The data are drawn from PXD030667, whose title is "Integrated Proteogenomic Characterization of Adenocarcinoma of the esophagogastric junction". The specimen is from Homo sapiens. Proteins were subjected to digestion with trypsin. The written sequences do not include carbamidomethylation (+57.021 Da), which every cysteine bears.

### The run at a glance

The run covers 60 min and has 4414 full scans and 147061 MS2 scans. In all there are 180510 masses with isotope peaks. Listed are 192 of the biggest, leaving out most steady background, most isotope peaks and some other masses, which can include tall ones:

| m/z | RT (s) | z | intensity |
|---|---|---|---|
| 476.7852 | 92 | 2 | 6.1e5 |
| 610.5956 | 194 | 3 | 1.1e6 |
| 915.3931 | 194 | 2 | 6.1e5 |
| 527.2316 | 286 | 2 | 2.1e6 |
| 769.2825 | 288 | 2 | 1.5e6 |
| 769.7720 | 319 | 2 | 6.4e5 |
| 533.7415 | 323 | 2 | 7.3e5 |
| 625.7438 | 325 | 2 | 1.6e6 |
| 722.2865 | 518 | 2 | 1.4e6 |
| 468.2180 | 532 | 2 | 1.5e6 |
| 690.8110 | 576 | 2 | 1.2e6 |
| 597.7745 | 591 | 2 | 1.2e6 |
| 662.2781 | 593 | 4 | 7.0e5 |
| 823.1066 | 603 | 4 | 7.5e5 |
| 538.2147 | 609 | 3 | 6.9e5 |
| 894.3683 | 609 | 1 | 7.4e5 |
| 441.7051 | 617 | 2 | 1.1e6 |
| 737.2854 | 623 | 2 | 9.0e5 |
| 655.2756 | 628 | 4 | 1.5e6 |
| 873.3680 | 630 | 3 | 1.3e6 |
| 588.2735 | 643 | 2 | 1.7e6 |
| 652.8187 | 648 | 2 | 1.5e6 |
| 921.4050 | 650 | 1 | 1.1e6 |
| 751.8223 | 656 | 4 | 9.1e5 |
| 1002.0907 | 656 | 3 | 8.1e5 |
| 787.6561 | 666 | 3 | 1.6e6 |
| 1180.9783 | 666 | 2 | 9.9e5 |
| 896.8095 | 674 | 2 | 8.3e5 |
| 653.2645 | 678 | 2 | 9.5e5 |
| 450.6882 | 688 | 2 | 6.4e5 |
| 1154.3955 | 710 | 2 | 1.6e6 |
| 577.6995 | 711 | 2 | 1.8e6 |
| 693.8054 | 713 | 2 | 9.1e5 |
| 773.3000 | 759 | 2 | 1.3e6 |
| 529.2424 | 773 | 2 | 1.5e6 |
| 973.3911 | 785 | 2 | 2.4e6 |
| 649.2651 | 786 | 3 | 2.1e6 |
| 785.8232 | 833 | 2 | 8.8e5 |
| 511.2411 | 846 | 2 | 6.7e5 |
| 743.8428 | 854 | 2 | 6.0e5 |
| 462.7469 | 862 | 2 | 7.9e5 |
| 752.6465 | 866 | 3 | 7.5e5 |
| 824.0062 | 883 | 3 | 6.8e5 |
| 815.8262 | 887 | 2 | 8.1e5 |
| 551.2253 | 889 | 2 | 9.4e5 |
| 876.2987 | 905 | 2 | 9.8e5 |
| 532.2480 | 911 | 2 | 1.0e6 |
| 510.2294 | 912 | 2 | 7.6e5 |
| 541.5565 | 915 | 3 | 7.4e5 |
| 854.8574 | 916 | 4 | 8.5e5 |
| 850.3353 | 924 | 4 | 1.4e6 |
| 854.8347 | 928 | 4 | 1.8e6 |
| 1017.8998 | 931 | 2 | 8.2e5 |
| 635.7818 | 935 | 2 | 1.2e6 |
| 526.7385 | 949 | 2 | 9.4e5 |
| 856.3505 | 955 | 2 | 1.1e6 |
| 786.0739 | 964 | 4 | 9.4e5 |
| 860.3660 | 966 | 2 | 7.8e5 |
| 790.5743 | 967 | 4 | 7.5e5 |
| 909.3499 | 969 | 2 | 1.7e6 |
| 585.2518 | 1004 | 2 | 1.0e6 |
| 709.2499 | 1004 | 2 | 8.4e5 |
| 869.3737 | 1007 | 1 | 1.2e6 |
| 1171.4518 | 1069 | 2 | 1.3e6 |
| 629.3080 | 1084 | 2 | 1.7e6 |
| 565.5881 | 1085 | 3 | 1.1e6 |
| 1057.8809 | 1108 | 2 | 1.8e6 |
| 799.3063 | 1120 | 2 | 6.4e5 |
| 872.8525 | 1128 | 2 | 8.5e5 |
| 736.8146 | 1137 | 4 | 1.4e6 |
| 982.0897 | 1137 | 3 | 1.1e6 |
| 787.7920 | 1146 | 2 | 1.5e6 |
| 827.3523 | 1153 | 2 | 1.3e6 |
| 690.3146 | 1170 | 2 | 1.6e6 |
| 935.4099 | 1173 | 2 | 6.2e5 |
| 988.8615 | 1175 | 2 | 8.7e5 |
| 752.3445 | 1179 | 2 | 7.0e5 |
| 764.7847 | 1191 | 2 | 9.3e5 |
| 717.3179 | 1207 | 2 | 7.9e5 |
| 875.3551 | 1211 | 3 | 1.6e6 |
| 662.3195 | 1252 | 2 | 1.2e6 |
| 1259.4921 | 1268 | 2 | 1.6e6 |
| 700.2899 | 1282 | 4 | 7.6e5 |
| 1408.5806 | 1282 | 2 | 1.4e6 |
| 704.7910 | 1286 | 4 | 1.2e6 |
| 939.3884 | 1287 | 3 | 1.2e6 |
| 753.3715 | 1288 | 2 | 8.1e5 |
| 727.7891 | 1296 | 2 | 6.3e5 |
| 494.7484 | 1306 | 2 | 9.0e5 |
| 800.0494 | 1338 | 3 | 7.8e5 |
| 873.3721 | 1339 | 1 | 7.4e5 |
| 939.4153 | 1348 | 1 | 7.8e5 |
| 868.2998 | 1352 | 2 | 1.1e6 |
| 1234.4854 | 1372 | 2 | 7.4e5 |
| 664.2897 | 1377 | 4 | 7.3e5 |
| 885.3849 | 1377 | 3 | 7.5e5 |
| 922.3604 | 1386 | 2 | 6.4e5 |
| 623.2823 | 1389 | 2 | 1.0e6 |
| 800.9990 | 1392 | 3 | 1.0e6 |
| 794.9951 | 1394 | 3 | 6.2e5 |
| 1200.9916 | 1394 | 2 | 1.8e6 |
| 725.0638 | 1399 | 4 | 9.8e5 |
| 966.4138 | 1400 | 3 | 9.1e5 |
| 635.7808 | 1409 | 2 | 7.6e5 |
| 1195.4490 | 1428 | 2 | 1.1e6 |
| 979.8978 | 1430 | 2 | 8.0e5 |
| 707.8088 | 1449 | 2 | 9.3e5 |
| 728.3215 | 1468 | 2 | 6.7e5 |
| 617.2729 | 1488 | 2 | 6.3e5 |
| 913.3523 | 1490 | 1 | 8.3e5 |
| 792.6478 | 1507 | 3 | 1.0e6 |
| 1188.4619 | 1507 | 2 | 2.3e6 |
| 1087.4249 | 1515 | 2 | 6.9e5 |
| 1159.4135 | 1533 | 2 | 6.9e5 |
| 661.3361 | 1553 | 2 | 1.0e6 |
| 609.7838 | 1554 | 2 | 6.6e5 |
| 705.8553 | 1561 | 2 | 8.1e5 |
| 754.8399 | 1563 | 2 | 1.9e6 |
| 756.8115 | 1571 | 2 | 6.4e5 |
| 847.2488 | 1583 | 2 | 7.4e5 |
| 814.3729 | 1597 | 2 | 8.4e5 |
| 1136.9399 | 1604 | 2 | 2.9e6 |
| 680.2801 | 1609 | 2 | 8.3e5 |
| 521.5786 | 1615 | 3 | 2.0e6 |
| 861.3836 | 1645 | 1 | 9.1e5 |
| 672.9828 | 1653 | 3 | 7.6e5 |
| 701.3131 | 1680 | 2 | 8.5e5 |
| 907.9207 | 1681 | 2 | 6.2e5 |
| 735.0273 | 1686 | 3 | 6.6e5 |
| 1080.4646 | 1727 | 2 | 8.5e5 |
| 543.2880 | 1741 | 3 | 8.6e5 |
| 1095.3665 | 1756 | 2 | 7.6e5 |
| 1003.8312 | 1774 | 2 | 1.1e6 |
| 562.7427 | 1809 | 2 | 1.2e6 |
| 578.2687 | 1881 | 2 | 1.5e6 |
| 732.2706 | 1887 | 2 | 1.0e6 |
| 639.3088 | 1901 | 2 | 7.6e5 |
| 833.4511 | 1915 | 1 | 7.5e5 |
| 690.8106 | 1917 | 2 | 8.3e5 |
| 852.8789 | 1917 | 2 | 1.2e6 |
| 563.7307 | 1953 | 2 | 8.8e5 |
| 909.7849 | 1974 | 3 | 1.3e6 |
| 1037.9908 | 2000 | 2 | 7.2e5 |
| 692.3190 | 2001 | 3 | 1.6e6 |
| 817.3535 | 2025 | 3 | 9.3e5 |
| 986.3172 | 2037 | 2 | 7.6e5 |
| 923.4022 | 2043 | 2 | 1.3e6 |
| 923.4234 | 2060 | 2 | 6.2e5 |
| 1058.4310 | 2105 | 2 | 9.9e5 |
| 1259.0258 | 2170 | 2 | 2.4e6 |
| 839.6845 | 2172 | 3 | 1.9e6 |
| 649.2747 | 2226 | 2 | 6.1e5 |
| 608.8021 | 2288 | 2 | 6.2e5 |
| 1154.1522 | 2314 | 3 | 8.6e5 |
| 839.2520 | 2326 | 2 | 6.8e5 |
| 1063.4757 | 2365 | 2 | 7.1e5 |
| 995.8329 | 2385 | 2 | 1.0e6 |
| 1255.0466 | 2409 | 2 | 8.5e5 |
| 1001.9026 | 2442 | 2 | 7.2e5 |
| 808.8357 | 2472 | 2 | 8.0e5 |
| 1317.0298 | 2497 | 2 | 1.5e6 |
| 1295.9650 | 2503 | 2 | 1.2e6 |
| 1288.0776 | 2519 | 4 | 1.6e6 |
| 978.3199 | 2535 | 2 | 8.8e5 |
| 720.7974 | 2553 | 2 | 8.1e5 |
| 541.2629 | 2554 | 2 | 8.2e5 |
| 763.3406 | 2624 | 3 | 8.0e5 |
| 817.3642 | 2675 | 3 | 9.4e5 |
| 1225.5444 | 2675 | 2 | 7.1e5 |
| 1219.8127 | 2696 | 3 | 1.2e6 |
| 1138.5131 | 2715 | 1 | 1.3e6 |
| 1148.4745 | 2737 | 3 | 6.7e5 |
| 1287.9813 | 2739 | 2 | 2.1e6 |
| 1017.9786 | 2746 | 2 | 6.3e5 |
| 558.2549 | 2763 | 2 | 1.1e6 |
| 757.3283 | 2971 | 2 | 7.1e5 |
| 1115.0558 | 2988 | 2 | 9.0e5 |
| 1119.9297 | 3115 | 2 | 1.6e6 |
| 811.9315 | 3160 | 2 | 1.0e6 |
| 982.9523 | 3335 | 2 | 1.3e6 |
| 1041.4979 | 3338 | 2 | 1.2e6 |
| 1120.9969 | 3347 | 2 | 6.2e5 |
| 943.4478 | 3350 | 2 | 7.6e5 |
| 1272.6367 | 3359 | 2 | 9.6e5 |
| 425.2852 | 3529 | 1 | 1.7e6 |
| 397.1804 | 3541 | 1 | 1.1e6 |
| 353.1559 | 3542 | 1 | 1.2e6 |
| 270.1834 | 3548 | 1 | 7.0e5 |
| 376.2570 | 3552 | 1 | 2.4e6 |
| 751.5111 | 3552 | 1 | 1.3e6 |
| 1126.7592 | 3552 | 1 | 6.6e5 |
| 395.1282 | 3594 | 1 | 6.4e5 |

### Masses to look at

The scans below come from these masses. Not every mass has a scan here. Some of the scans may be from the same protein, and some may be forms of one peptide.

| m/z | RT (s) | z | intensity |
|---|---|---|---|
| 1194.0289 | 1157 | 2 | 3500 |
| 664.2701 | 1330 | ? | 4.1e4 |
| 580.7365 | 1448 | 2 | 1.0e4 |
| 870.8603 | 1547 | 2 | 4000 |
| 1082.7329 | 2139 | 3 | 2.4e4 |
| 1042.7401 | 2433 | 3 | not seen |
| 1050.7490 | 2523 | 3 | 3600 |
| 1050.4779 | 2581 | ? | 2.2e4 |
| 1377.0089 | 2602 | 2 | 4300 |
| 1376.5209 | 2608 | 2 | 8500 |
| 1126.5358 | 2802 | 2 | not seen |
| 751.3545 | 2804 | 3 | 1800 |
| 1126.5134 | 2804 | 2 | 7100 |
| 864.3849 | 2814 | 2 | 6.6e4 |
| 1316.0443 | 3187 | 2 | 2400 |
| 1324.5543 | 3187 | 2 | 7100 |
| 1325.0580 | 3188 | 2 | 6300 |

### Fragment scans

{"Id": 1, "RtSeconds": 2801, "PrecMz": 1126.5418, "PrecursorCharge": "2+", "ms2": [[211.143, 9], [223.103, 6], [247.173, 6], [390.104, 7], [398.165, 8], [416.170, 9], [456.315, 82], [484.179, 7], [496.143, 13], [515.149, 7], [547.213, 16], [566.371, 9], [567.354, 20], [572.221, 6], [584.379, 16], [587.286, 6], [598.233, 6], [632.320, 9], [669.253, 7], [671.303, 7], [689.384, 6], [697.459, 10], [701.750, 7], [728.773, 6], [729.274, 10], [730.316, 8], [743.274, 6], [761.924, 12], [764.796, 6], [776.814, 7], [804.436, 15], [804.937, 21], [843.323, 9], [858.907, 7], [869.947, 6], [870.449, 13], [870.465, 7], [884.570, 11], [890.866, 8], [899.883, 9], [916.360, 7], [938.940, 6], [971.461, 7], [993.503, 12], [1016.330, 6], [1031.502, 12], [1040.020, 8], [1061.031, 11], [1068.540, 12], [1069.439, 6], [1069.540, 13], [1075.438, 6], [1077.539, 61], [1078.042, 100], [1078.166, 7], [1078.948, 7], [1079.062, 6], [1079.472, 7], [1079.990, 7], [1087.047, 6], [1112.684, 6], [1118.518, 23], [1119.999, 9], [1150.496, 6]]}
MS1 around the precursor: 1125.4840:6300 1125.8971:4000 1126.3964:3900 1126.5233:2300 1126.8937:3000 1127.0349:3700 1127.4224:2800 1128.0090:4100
Peaks accounted for: 416.170 b5-H3PO4; 456.315 y4; 496.143 b5-H2O; 547.213 b6-H3PO4; 567.354 y5-NH3; 584.379 y5; 697.459 y6; 728.773 b14(2+); 729.274 b14(2+)+i; 804.436 y15(2+); 804.937 y15(2+)+i; 869.947 y16(2+); 1077.539 parent-H3PO4(2+); 1078.042 parent-H3PO4(2+)+i
Peptide: S[Phospho]TSSAMSGSHQDLSVIQPIVK
Match probability: 0.70
Could also be: STS[Phospho]SAMSGSHQDLSVIQPIVK, probability 0.10; ST[Phospho]SSAMSGSHQDLSVIQPIVK, probability 0.05
Too few site-determining ions to place the modification firmly.
From: Rab-3A-interacting protein (RAB3IP, Q96QF0)

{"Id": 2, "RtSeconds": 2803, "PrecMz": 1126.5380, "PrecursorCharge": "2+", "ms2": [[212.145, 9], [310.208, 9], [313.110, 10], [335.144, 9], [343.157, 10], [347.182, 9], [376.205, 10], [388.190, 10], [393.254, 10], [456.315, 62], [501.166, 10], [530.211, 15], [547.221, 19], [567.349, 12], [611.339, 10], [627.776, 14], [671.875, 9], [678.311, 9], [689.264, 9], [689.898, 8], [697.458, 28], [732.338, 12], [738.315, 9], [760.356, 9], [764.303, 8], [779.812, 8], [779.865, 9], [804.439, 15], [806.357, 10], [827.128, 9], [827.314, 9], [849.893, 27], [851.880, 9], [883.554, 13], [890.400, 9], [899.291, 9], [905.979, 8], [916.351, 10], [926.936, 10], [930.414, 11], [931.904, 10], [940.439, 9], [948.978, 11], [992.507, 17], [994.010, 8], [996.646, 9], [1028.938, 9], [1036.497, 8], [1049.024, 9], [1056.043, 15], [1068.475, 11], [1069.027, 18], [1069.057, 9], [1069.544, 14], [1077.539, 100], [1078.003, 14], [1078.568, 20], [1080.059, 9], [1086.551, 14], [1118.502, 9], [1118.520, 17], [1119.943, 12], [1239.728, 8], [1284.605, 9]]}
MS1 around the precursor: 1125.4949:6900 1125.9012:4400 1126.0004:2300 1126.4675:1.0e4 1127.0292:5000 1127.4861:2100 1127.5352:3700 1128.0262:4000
Peaks accounted for: 456.315 y4; 547.221 b6-H3PO4; 567.349 y5-NH3; 697.458 y6; 804.439 y15(2+); 849.893 b17-H3PO4(2+); 883.554 y8; 948.978 y18(2+); 992.507 y19(2+); 996.646 y9; 1077.539 parent-H3PO4(2+); 1239.728 y11
Peptide: S[Phospho]TSSAMSGSHQDLSVIQPIVK
Match probability: 0.85
Could also be: none found
From: Rab-3A-interacting protein (RAB3IP, Q96QF0)

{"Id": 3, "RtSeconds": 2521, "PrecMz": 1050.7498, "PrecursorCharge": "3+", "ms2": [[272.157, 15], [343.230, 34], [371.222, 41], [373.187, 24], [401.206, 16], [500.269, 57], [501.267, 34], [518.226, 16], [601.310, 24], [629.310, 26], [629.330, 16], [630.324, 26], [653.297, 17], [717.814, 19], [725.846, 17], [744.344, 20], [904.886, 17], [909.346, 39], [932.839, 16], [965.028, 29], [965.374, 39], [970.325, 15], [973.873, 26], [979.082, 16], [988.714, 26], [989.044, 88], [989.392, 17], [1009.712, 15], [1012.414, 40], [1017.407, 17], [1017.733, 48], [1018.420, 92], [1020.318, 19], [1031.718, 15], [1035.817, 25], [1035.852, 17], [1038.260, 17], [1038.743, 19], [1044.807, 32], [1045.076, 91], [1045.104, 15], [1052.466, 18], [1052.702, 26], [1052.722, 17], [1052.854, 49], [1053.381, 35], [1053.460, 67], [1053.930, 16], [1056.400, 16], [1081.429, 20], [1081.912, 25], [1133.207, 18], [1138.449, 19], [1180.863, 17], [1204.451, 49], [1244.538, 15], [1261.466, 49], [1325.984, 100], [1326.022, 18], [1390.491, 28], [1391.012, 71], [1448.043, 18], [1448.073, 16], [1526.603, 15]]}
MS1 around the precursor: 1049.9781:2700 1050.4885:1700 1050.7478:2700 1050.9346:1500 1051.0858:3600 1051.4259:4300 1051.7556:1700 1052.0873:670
Peaks accounted for: 272.157 int(SAL); 343.230 a4; 371.222 b4; 500.269 b5; 629.310 b6; 653.297 y10(2+); 717.814 y11(2+); 744.344 b7; 909.346 y14(2+); 965.374 y15-NH3(2+); 973.873 y15(2+); 988.714 y24(3+); 989.044 y24(3+)+i; 1045.076 parent-NH3(3+); 1138.449 y18(2+); 1261.466 y20(2+); 1325.984 y21(2+); 1390.491 y22(2+)
Peptide: VSALEEDMDDVES[Phospho]SEEEEEEDEKLER
Match probability: 0.45
Could also be: VSALEEDMDDVESS[Phospho]EEEEEEDEKLER, probability 0.45
Too few site-determining ions to place the modification firmly.
From: Pre-mRNA-splicing factor 38A (PRPF38A, Q8NAV1)

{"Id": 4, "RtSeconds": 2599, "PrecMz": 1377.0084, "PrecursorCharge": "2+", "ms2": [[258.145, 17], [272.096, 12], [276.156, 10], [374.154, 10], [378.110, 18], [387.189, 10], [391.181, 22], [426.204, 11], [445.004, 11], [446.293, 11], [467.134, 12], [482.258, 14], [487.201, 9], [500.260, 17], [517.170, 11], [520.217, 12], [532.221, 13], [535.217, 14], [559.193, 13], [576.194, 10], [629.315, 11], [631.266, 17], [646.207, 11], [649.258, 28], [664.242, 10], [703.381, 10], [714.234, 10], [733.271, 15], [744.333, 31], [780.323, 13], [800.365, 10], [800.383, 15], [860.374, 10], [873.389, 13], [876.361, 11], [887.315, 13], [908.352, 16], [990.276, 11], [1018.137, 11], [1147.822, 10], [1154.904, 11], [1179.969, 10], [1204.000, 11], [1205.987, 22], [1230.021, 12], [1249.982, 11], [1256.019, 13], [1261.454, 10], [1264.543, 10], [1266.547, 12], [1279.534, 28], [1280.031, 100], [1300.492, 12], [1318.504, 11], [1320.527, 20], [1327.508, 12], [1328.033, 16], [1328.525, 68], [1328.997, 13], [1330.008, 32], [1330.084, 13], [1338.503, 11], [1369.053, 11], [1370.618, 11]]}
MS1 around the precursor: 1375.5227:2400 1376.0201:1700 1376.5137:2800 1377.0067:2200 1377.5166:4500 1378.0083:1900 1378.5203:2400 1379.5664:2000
Peaks accounted for: 258.145 b3; 276.156 y2; 374.154 y3-NH3; 391.181 y3; 482.258 b5-H2O; 520.217 y4; 629.315 b6; 631.266 y5-H2O; 649.258 y5; 744.333 b7; 1327.508 parent-H3PO4(2+)
Peptide: VSALEEDMDDVESS[Phospho]EEEEEEDEK with an M+1 precursor
Match probability: 0.45
Could also be: VSALEEDMDDVES[Phospho]SEEEEEEDEK with an M+1 precursor, probability 0.40
Too few site-determining ions to place the modification firmly.
From: Pre-mRNA-splicing factor 38A (PRPF38A, Q8NAV1)

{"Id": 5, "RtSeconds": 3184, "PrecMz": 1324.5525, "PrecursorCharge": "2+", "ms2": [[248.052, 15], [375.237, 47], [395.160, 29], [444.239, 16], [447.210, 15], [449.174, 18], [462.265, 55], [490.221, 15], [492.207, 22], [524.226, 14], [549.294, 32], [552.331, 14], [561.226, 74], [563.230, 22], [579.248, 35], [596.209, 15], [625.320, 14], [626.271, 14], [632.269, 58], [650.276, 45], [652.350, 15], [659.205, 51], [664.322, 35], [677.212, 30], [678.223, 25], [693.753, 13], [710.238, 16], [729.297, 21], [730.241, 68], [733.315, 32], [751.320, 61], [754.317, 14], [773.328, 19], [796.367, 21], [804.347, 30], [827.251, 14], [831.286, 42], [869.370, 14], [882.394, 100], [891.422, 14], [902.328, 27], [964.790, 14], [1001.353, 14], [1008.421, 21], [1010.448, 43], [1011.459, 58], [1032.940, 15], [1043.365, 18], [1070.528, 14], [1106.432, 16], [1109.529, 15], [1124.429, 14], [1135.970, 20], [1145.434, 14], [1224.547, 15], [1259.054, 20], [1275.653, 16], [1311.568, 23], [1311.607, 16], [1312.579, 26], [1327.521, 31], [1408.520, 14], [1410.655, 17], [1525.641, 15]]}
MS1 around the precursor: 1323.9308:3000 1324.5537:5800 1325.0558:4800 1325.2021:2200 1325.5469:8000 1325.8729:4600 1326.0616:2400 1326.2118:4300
Peaks accounted for: 375.237 y3; 462.265 y4; 549.294 y5; 664.322 y6; 677.212 b6-NH3; 882.394 y8; 1010.448 y9; 1109.529 y10; 1224.547 y11; 1311.568 y12; 1312.579 y12+i; 1410.655 y13; 1525.641 y14
Peptide: QVDS[Phospho]PSATADADVSDVQSMDSSLSR
Match probability: 0.75
Could also be: QVDSPS[Phospho]ATADADVSDVQSMDSSLSR, probability 0.15
Too few site-determining ions to place the modification firmly.
From: Histone-lysine N-methyltransferase NSD3 (NSD3, Q9BZ95)

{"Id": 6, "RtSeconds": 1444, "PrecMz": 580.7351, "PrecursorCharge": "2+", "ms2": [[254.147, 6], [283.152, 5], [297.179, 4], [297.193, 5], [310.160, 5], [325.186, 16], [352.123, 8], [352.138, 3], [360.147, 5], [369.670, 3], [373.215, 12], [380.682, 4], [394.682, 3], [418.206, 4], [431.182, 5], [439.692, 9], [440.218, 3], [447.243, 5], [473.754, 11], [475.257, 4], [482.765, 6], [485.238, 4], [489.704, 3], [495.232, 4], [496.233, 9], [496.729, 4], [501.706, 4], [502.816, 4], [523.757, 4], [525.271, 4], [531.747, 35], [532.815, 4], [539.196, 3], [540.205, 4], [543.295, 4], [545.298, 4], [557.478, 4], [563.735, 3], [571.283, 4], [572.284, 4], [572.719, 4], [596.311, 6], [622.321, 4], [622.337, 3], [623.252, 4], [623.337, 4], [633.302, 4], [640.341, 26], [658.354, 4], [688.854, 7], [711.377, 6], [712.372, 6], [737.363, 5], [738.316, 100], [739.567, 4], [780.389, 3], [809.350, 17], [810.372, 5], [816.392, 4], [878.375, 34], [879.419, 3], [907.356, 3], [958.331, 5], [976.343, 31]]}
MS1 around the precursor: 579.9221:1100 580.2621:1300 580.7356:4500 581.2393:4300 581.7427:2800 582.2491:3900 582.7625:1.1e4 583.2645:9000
Peaks accounted for: 254.147 b3-H3PO4; 325.186 b4-H3PO4; 352.123 b3; 373.215 y3; 439.692 y8-H3PO4(2+); 496.233 y9-H3PO4(2+); 531.747 parent-H3PO4(2+); 540.205 y4; 623.252 y5-H2O; 640.341 y6-H3PO4; 711.377 y7-H3PO4; 738.316 y6; 809.350 y7; 878.375 y8-H3PO4; 958.331 y8-H2O; 976.343 y8
Peptide: AIS[Phospho]APTS[Phospho]PTR
Match probability: 0.95
Could also be: none found
From: Mitochondrial dynamics protein MIEF1 (MIEF1, Q9NQG6)

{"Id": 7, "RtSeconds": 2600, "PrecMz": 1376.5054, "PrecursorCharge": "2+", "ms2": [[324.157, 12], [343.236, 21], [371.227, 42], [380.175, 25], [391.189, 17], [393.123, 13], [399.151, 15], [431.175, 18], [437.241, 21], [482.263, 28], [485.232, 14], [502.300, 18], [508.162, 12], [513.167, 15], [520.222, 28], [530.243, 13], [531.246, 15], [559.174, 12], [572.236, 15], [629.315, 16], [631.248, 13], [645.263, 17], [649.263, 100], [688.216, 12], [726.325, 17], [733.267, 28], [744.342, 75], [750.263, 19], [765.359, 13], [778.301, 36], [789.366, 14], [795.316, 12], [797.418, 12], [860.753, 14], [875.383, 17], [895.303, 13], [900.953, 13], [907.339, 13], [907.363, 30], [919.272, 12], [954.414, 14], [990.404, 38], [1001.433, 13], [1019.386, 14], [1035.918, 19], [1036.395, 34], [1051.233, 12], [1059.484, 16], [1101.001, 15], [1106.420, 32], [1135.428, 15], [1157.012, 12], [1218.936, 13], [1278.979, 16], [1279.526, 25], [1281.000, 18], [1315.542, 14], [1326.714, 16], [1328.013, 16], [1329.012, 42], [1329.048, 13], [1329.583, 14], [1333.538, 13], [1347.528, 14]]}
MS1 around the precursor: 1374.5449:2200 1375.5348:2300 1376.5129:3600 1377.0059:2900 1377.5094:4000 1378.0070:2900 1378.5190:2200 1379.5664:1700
Peaks accounted for: 371.227 b4; 391.189 y3; 431.175 int(DVES); 482.263 b5-H2O; 520.222 y4; 629.315 b6; 631.248 y5-H2O; 649.263 y5; 726.325 b7-H2O; 744.342 b7; 778.301 y6; 875.383 b8; 907.363 y7; 990.404 b9; 1019.386 y8-NH3; 1036.395 y8; 1315.542 b12-H2O; 1333.538 b12
Peptide: VSALEEDMDDVESS[Phospho]EEEEEEDEK
Match probability: 0.55
Could also be: VSALEEDMDDVES[Phospho]SEEEEEEDEK, probability 0.40
Too few site-determining ions to place the modification firmly.
From: Pre-mRNA-splicing factor 38A (PRPF38A, Q8NAV1)

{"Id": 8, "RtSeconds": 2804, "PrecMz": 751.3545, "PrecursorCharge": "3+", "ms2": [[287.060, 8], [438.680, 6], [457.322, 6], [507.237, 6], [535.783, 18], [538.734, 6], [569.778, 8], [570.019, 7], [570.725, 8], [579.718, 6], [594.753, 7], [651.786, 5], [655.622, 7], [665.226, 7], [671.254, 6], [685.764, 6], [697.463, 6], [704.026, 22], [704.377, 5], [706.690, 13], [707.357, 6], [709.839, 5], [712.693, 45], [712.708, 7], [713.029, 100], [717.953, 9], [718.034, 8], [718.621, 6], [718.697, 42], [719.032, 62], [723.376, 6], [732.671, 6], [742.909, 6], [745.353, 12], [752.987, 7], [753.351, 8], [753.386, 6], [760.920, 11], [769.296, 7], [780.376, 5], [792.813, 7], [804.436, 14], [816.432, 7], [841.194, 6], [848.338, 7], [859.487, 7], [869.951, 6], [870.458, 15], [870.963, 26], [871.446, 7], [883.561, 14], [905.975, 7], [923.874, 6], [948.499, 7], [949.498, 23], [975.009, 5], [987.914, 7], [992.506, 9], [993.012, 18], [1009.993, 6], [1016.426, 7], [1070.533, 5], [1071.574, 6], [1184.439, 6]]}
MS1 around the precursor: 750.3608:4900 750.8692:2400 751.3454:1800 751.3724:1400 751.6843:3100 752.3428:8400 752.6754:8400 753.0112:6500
Same neutral mass as scan 2, at another charge and at about the same time. Shared peaks include that scan's y6, y8, y15(2+) and y19(2+).
Peaks accounted for: 579.718 b12-H3PO4(2+); 697.463 y6; 718.697 parent-H3PO4(3+); 719.032 parent-H3PO4(3+)+i; 745.353 parent-H2O(3+); 760.920 y14(2+); 769.296 b15-H2O(2+); 804.436 y15(2+); 869.951 y16(2+); 883.561 y8; 992.506 y19(2+); 993.012 y19(2+)+i
Peptide: S[Phospho]TSSAMSGSHQDLSVIQPIVK
Match probability: 0.65
Could also be: ST[Phospho]SSAMSGSHQDLSVIQPIVK, probability 0.10; STSS[Phospho]AMSGSHQDLSVIQPIVK, probability 0.10; STS[Phospho]SAMSGSHQDLSVIQPIVK, probability 0.05
Too few site-determining ions to place the modification firmly.
From: Rab-3A-interacting protein (RAB3IP, Q96QF0)

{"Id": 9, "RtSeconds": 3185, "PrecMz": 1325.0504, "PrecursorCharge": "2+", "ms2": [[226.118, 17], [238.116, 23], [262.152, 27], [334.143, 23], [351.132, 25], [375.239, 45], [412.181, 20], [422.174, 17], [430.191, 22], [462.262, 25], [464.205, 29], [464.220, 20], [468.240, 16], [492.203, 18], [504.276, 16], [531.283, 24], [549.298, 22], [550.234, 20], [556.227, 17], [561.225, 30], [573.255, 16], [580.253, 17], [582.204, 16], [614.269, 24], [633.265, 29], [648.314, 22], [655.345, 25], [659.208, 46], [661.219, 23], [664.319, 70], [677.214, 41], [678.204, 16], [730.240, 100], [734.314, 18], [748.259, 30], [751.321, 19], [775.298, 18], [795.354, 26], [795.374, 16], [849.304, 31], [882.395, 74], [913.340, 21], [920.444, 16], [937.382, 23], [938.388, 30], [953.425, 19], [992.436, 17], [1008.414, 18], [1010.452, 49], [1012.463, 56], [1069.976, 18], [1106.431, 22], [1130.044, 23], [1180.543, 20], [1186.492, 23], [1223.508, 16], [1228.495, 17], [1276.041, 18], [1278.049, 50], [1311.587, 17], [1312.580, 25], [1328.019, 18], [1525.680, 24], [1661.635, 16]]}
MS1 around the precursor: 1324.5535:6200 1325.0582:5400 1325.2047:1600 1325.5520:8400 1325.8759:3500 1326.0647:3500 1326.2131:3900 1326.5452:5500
Peaks accounted for: 262.152 y2; 375.239 y3; 412.181 b4-H3PO4; 430.191 int(SDVQ); 462.262 y4; 531.283 y5-H2O; 549.298 y5; 664.319 y6; 677.214 b6-NH3; 748.259 b7-NH3; 795.374 y7; 849.304 b8-NH3; 882.395 y8; 937.382 b9; 938.388 b9+i; 992.436 y9-H2O; 1010.452 y9; 1012.463 y20-H2O(2+); 1069.976 y21(2+); 1311.587 y12; 1312.580 y12+i; 1525.680 y14
Peptide: QVDS[Phospho]PSATADADVSDVQSMDSSLSR with an M+1 precursor
Match probability: 0.90
Could also be: QVDSPS[Phospho]ATADADVSDVQSMDSSLSR with an M+1 precursor, probability 0.05
Too few site-determining ions to place the modification firmly.
From: Histone-lysine N-methyltransferase NSD3 (NSD3, Q9BZ95)

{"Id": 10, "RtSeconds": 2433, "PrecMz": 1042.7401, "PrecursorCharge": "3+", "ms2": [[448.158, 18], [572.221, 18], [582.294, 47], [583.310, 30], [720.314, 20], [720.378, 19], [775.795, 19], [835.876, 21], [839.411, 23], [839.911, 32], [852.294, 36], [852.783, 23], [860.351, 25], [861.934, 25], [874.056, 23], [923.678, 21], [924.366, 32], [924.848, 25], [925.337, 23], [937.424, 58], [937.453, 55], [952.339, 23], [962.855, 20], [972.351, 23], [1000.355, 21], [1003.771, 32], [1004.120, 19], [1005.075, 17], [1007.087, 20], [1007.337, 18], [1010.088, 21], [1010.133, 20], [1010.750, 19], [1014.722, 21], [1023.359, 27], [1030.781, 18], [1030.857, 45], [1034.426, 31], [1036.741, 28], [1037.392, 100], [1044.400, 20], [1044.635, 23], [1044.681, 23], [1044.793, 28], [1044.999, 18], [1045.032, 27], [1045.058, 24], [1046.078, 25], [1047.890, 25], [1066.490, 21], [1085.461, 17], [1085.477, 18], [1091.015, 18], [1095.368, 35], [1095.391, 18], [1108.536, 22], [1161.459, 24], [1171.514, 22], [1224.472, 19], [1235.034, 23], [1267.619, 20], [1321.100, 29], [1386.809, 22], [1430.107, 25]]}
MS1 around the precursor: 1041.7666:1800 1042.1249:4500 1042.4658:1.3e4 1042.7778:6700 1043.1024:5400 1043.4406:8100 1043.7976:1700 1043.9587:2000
Peaks accounted for: 582.294 y4; 852.294 b14(2+); 924.366 b16-H3PO4(2+); 937.453 y7; 1010.088 parent-H3PO4(3+); 1030.857 b17(2+); 1036.741 parent-H2O(3+); 1066.490 y8; 1095.391 b18(2+)
Peptide: VTDKDCNES[Phospho]TDNDELEDEPEEPFYR
Match probability: 0.25
Could also be: VT[Phospho]DKDCNESTDNDELEDEPEEPFYR, probability 0.20; VTDKDCNEST[Phospho]DNDELEDEPEEPFYR, probability 0.10
Too few site-determining ions to place the modification firmly.
From: Zinc finger and BTB domain-containing protein 1 (ZBTB1, Q9Y2K1), if the peptide is right

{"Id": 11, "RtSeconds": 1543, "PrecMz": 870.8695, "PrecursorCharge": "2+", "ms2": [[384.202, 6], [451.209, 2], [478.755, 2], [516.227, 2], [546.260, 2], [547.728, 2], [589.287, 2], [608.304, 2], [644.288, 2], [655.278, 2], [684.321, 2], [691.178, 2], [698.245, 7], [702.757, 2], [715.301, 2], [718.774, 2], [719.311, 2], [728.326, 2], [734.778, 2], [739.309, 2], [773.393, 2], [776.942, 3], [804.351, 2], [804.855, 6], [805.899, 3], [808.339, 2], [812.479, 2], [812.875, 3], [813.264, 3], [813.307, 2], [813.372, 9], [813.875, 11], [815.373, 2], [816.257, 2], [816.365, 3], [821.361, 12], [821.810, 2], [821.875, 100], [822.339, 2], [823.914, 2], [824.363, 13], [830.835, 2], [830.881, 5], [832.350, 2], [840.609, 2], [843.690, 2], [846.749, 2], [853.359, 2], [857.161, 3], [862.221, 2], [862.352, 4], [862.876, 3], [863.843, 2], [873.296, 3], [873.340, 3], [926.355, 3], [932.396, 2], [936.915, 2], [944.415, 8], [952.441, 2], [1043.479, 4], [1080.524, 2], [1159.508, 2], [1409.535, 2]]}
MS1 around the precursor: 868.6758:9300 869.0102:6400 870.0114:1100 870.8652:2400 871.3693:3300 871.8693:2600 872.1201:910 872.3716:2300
Peaks accounted for: 384.202 b4-H3PO4; 684.321 y6; 698.245 b6; 815.373 y7; 821.875 parent-H3PO4(2+); 862.352 parent-NH3(2+); 926.355 b8; 944.415 y8; 1043.479 y9; 1409.535 y12-NH3
Peptide: SRAS[Phospho]TDVEMTSSAYR
Match probability: 0.45
Could also be: S[Phospho]RASTDVEMTSSAYR, probability 0.35; SRAST[Phospho]DVEMTSSAYR, probability 0.05
Too few site-determining ions to place the modification firmly.
From: Histone-lysine N-methyltransferase NSD3 (NSD3, Q9BZ95)

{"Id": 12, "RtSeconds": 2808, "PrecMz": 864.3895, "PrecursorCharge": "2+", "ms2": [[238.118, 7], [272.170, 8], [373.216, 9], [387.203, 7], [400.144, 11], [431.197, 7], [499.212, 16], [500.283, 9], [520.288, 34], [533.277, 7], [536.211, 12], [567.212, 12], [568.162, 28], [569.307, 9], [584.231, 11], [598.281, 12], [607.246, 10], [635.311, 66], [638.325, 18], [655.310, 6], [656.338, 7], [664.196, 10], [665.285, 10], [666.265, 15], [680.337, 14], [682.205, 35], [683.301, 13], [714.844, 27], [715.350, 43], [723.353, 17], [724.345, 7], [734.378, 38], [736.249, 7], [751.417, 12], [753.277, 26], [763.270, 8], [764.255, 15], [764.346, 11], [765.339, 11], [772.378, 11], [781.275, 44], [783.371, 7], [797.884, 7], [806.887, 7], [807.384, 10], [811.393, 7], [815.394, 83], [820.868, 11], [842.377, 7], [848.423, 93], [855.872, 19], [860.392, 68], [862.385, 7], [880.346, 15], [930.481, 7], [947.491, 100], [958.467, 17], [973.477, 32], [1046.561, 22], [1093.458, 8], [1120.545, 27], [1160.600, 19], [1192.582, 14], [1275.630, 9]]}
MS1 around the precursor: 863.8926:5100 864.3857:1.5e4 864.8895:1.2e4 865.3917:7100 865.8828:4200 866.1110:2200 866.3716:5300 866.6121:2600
Peaks accounted for: 272.170 y2; 373.216 y3; 520.288 y4; 568.162 b5; 584.231 b6-H3PO4; 635.311 y5; 638.325 y11(2+); 664.196 b6-H2O; 680.337 y12-NH3(2+); 682.205 b6; 683.301 b7-H3PO4; 723.353 y13-H3PO4(2+); 734.378 y6; 753.277 a7; 763.270 b7-H2O; 764.255 b7-NH3; 781.275 b7; 815.394 parent-H3PO4(2+); 820.868 y14(2+); 848.423 y7; 855.872 parent-NH3(2+); 880.346 b8; 947.491 y8; 1046.561 y9; 1093.458 b10; 1160.600 y10; 1275.630 y11
Peptide: SPS[Phospho]TDNVVNVDFTPR
Match probability: 0.55
Could also be: SPST[Phospho]DNVVNVDFTPR, probability 0.35
Too few site-determining ions to place the modification firmly.
From: Sodium/hydrogen exchanger 3 (SLC9A3, P48764)

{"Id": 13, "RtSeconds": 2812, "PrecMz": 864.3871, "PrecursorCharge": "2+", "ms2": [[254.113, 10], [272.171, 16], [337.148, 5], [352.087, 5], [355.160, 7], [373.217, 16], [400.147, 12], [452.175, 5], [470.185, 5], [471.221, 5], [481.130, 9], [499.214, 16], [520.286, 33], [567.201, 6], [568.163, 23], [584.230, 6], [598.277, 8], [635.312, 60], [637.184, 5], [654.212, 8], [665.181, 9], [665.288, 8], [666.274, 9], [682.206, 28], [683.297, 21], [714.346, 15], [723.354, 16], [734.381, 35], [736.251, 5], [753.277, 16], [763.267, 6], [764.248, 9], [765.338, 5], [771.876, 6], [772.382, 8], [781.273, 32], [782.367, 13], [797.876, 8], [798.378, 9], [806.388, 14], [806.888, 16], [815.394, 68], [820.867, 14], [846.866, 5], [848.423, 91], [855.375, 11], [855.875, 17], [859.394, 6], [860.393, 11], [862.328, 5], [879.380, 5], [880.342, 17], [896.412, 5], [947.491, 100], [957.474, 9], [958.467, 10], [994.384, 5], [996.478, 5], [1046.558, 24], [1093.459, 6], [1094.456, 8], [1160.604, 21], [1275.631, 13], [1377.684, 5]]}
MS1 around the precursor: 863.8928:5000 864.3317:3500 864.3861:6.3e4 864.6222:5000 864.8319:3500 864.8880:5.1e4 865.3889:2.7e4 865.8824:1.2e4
Peaks accounted for: 254.113 b3-H3PO4; 272.171 y2; 352.087 b3; 355.160 b4-H3PO4; 373.217 y3; 470.185 b5-H3PO4; 481.130 int(PS[Phospho]TD); 520.286 y4; 568.163 b5; 584.230 b6-H3PO4; 635.312 y5; 654.212 a6; 665.181 b6-NH3; 682.206 b6; 683.297 b7-H3PO4; 723.354 y13-H3PO4(2+); 734.381 y6; 753.277 a7; 763.267 b7-H2O; 764.248 b7-NH3; 771.876 y14-H3PO4(2+); 772.382 y14-H3PO4(2+)+i; 781.273 b7; 782.367 b8-H3PO4; 815.394 parent-H3PO4(2+); 820.867 y14(2+); 848.423 y7; 855.375 parent-H2O(2+); 855.875 parent-NH3(2+); 862.328 b8-H2O; 880.342 b8; 896.412 b9-H3PO4; 947.491 y8; 994.384 b9; 1046.558 y9; 1093.459 b10; 1094.456 b10+i; 1160.604 y10; 1275.631 y11
Peptide: SPS[Phospho]TDNVVNVDFTPR
Match probability: 0.85
Could also be: SPST[Phospho]DNVVNVDFTPR, probability 0.10
Too few site-determining ions to place the modification firmly.
From: Sodium/hydrogen exchanger 3 (SLC9A3, P48764)

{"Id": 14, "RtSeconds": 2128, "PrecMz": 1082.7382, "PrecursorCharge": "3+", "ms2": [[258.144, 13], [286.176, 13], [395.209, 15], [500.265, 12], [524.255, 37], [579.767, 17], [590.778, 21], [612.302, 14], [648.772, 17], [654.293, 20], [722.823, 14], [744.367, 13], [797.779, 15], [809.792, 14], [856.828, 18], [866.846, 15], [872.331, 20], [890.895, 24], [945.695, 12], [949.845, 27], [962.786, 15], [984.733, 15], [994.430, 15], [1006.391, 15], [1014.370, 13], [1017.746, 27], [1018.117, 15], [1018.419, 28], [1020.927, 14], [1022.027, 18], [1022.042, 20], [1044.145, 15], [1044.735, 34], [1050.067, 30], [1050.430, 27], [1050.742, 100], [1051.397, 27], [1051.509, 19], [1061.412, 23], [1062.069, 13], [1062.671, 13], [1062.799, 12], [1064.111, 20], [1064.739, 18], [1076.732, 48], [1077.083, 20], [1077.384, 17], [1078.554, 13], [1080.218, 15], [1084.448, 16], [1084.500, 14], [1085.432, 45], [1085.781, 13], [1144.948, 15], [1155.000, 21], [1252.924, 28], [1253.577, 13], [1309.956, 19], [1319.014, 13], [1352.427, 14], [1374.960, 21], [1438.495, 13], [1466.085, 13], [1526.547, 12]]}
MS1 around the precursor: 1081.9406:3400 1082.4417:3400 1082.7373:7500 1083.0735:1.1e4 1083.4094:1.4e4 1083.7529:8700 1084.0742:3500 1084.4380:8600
Peaks accounted for: 258.144 b3; 395.209 y6(2+); 500.265 b5; 524.255 y8(2+); 579.767 y9-H2O(2+); 856.828 y13-H2O(2+); 1006.391 b9; 1050.067 parent-H3PO4(3+); 1076.732 parent-H2O(3+); 1438.495 y22(2+)
Peptide: VSALEEDM[Oxidation]DDVES[Phospho]S[Phospho]EEEEEEDEKLER
Match probability: 0.55
Could also be: none found
From: Pre-mRNA-splicing factor 38A (PRPF38A, Q8NAV1), if the peptide is right

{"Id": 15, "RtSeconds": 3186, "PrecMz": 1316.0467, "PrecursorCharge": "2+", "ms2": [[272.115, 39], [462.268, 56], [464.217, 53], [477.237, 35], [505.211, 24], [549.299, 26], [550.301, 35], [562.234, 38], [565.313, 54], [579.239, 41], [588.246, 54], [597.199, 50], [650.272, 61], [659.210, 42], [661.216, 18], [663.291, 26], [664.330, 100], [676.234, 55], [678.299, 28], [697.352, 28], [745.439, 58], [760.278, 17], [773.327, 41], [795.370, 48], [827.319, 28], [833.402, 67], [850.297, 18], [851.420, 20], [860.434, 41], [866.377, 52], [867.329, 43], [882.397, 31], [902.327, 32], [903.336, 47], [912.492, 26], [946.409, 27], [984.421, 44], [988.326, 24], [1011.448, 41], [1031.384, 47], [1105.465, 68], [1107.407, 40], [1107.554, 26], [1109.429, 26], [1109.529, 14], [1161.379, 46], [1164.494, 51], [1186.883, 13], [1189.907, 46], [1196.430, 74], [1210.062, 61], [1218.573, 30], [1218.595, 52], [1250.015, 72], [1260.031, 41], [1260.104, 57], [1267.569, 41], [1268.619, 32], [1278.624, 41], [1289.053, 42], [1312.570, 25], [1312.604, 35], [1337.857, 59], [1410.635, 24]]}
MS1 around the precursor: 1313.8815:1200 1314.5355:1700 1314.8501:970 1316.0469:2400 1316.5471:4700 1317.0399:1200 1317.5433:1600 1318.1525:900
Peaks accounted for: 462.268 y4; 549.299 y5; 579.239 b6-H3PO4; 650.272 b7-H3PO4; 659.210 b6-H2O; 664.330 y6; 795.370 y7; 882.397 y8; 902.327 b9-H2O; 1109.529 y10; 1410.635 y13
Peptide: [Gln->pyro-Glu]-QVDS[Phospho]PSATADADVSDVQSMDSSLSR
Match probability: 0.75
Could also be: [Gln->pyro-Glu]-QVDSPS[Phospho]ATADADVSDVQSMDSSLSR, probability 0.10
Too few site-determining ions to place the modification firmly.
From: Histone-lysine N-methyltransferase NSD3 (NSD3, Q9BZ95)

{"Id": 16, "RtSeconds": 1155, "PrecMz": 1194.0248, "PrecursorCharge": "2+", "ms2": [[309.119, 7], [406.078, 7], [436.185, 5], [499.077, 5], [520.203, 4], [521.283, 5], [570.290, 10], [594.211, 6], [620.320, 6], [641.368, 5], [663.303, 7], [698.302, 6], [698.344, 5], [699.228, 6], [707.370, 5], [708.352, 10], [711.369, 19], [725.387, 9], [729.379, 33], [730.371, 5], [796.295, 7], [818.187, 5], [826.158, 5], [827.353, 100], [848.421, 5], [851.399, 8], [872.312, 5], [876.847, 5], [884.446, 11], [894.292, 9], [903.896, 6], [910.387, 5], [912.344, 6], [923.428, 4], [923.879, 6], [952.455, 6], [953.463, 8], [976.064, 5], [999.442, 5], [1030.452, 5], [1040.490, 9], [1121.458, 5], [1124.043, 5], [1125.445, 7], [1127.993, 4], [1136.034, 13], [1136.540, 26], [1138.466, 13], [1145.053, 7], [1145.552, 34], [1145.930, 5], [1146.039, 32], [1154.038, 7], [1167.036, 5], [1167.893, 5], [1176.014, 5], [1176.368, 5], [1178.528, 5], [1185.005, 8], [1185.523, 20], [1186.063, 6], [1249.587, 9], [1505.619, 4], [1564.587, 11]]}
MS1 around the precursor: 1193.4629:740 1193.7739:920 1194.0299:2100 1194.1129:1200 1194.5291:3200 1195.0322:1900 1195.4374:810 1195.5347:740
Peaks accounted for: 570.290 b5; 620.320 y6; 698.344 b6; 707.370 y7; 851.399 y9; 884.446 b8; 952.455 y10; 953.463 b9-H2O; 999.442 y20-H2O(2+); 1040.490 b10-H3PO4; 1121.458 b10-NH3; 1127.993 y22-H2O(2+); 1138.466 b10; 1145.053 parent-H3PO4(2+); 1185.005 parent-H2O(2+); 1185.523 parent-NH3(2+); 1249.587 y13
Peptide: NEKPTQSVSS[Phospho]PEATSGSTGSVEK
Match probability: 0.65
Could also be: NEKPTQSVS[Phospho]SPEATSGSTGSVEK, probability 0.20
Too few site-determining ions to place the modification firmly.
From: Histone-lysine N-methyltransferase NSD3 (NSD3, Q9BZ95)

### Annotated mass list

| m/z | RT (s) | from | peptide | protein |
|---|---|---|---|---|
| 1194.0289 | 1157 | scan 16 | NEKPTQSVSS[Phospho]PEATSGSTGSVEK (site uncertain) | NSD3 |
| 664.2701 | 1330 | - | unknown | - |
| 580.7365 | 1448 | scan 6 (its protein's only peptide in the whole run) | AIS[Phospho]APTS[Phospho]PTR | MIEF1 (rests on one peptide) |
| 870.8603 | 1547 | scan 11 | SRAS[Phospho]TDVEMTSSAYR (site uncertain) | NSD3 |
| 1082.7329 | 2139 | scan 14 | VSALEEDM[Oxidation]DDVES[Phospho]S[Phospho]EEEEEEDEKLER (uncertain) | PRPF38A, if the peptide is right |
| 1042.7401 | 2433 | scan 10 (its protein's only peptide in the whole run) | VTDKDCNES[Phospho]TDNDELEDEPEEPFYR (only a guess) | ZBTB1, if the peptide is right (rests on one peptide) |
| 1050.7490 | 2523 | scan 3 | VSALEEDMDDVES[Phospho]SEEEEEEDEKLER (site uncertain) | PRPF38A |
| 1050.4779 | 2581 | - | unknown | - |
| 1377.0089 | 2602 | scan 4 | VSALEEDMDDVESS[Phospho]EEEEEEDEK with an M+1 precursor (site uncertain) | PRPF38A |
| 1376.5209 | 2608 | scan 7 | VSALEEDMDDVESS[Phospho]EEEEEEDEK (site uncertain) | PRPF38A |
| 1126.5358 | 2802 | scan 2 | S[Phospho]TSSAMSGSHQDLSVIQPIVK | RAB3IP |
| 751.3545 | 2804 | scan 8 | S[Phospho]TSSAMSGSHQDLSVIQPIVK (site uncertain) | RAB3IP |
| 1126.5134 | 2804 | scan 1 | S[Phospho]TSSAMSGSHQDLSVIQPIVK (site uncertain) | RAB3IP |
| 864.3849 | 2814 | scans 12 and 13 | SPS[Phospho]TDNVVNVDFTPR (site uncertain) | SLC9A3 |
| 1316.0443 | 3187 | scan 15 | [Gln->pyro-Glu]-QVDS[Phospho]PSATADADVSDVQSMDSSLSR (site uncertain) | NSD3 |
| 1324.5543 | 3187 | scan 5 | QVDS[Phospho]PSATADADVSDVQSMDSSLSR (site uncertain) | NSD3 |
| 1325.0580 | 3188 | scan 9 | QVDS[Phospho]PSATADADVSDVQSMDSSLSR with an M+1 precursor (site uncertain) | NSD3 |

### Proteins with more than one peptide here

- Scans 3, 4 and 7: 2 peptides of Pre-mRNA-splicing factor 38A (PRPF38A, Q8NAV1). These scans cover residues 181-206 of its 312 residues. Scan 14 may belong here too.
- Scans 5, 9, 11, 15 and 16: 3 peptides of Histone-lysine N-methyltransferase NSD3 (NSD3, Q9BZ95). These scans cover residues 552-574, 634-648 and 668-692 of its 1437 residues.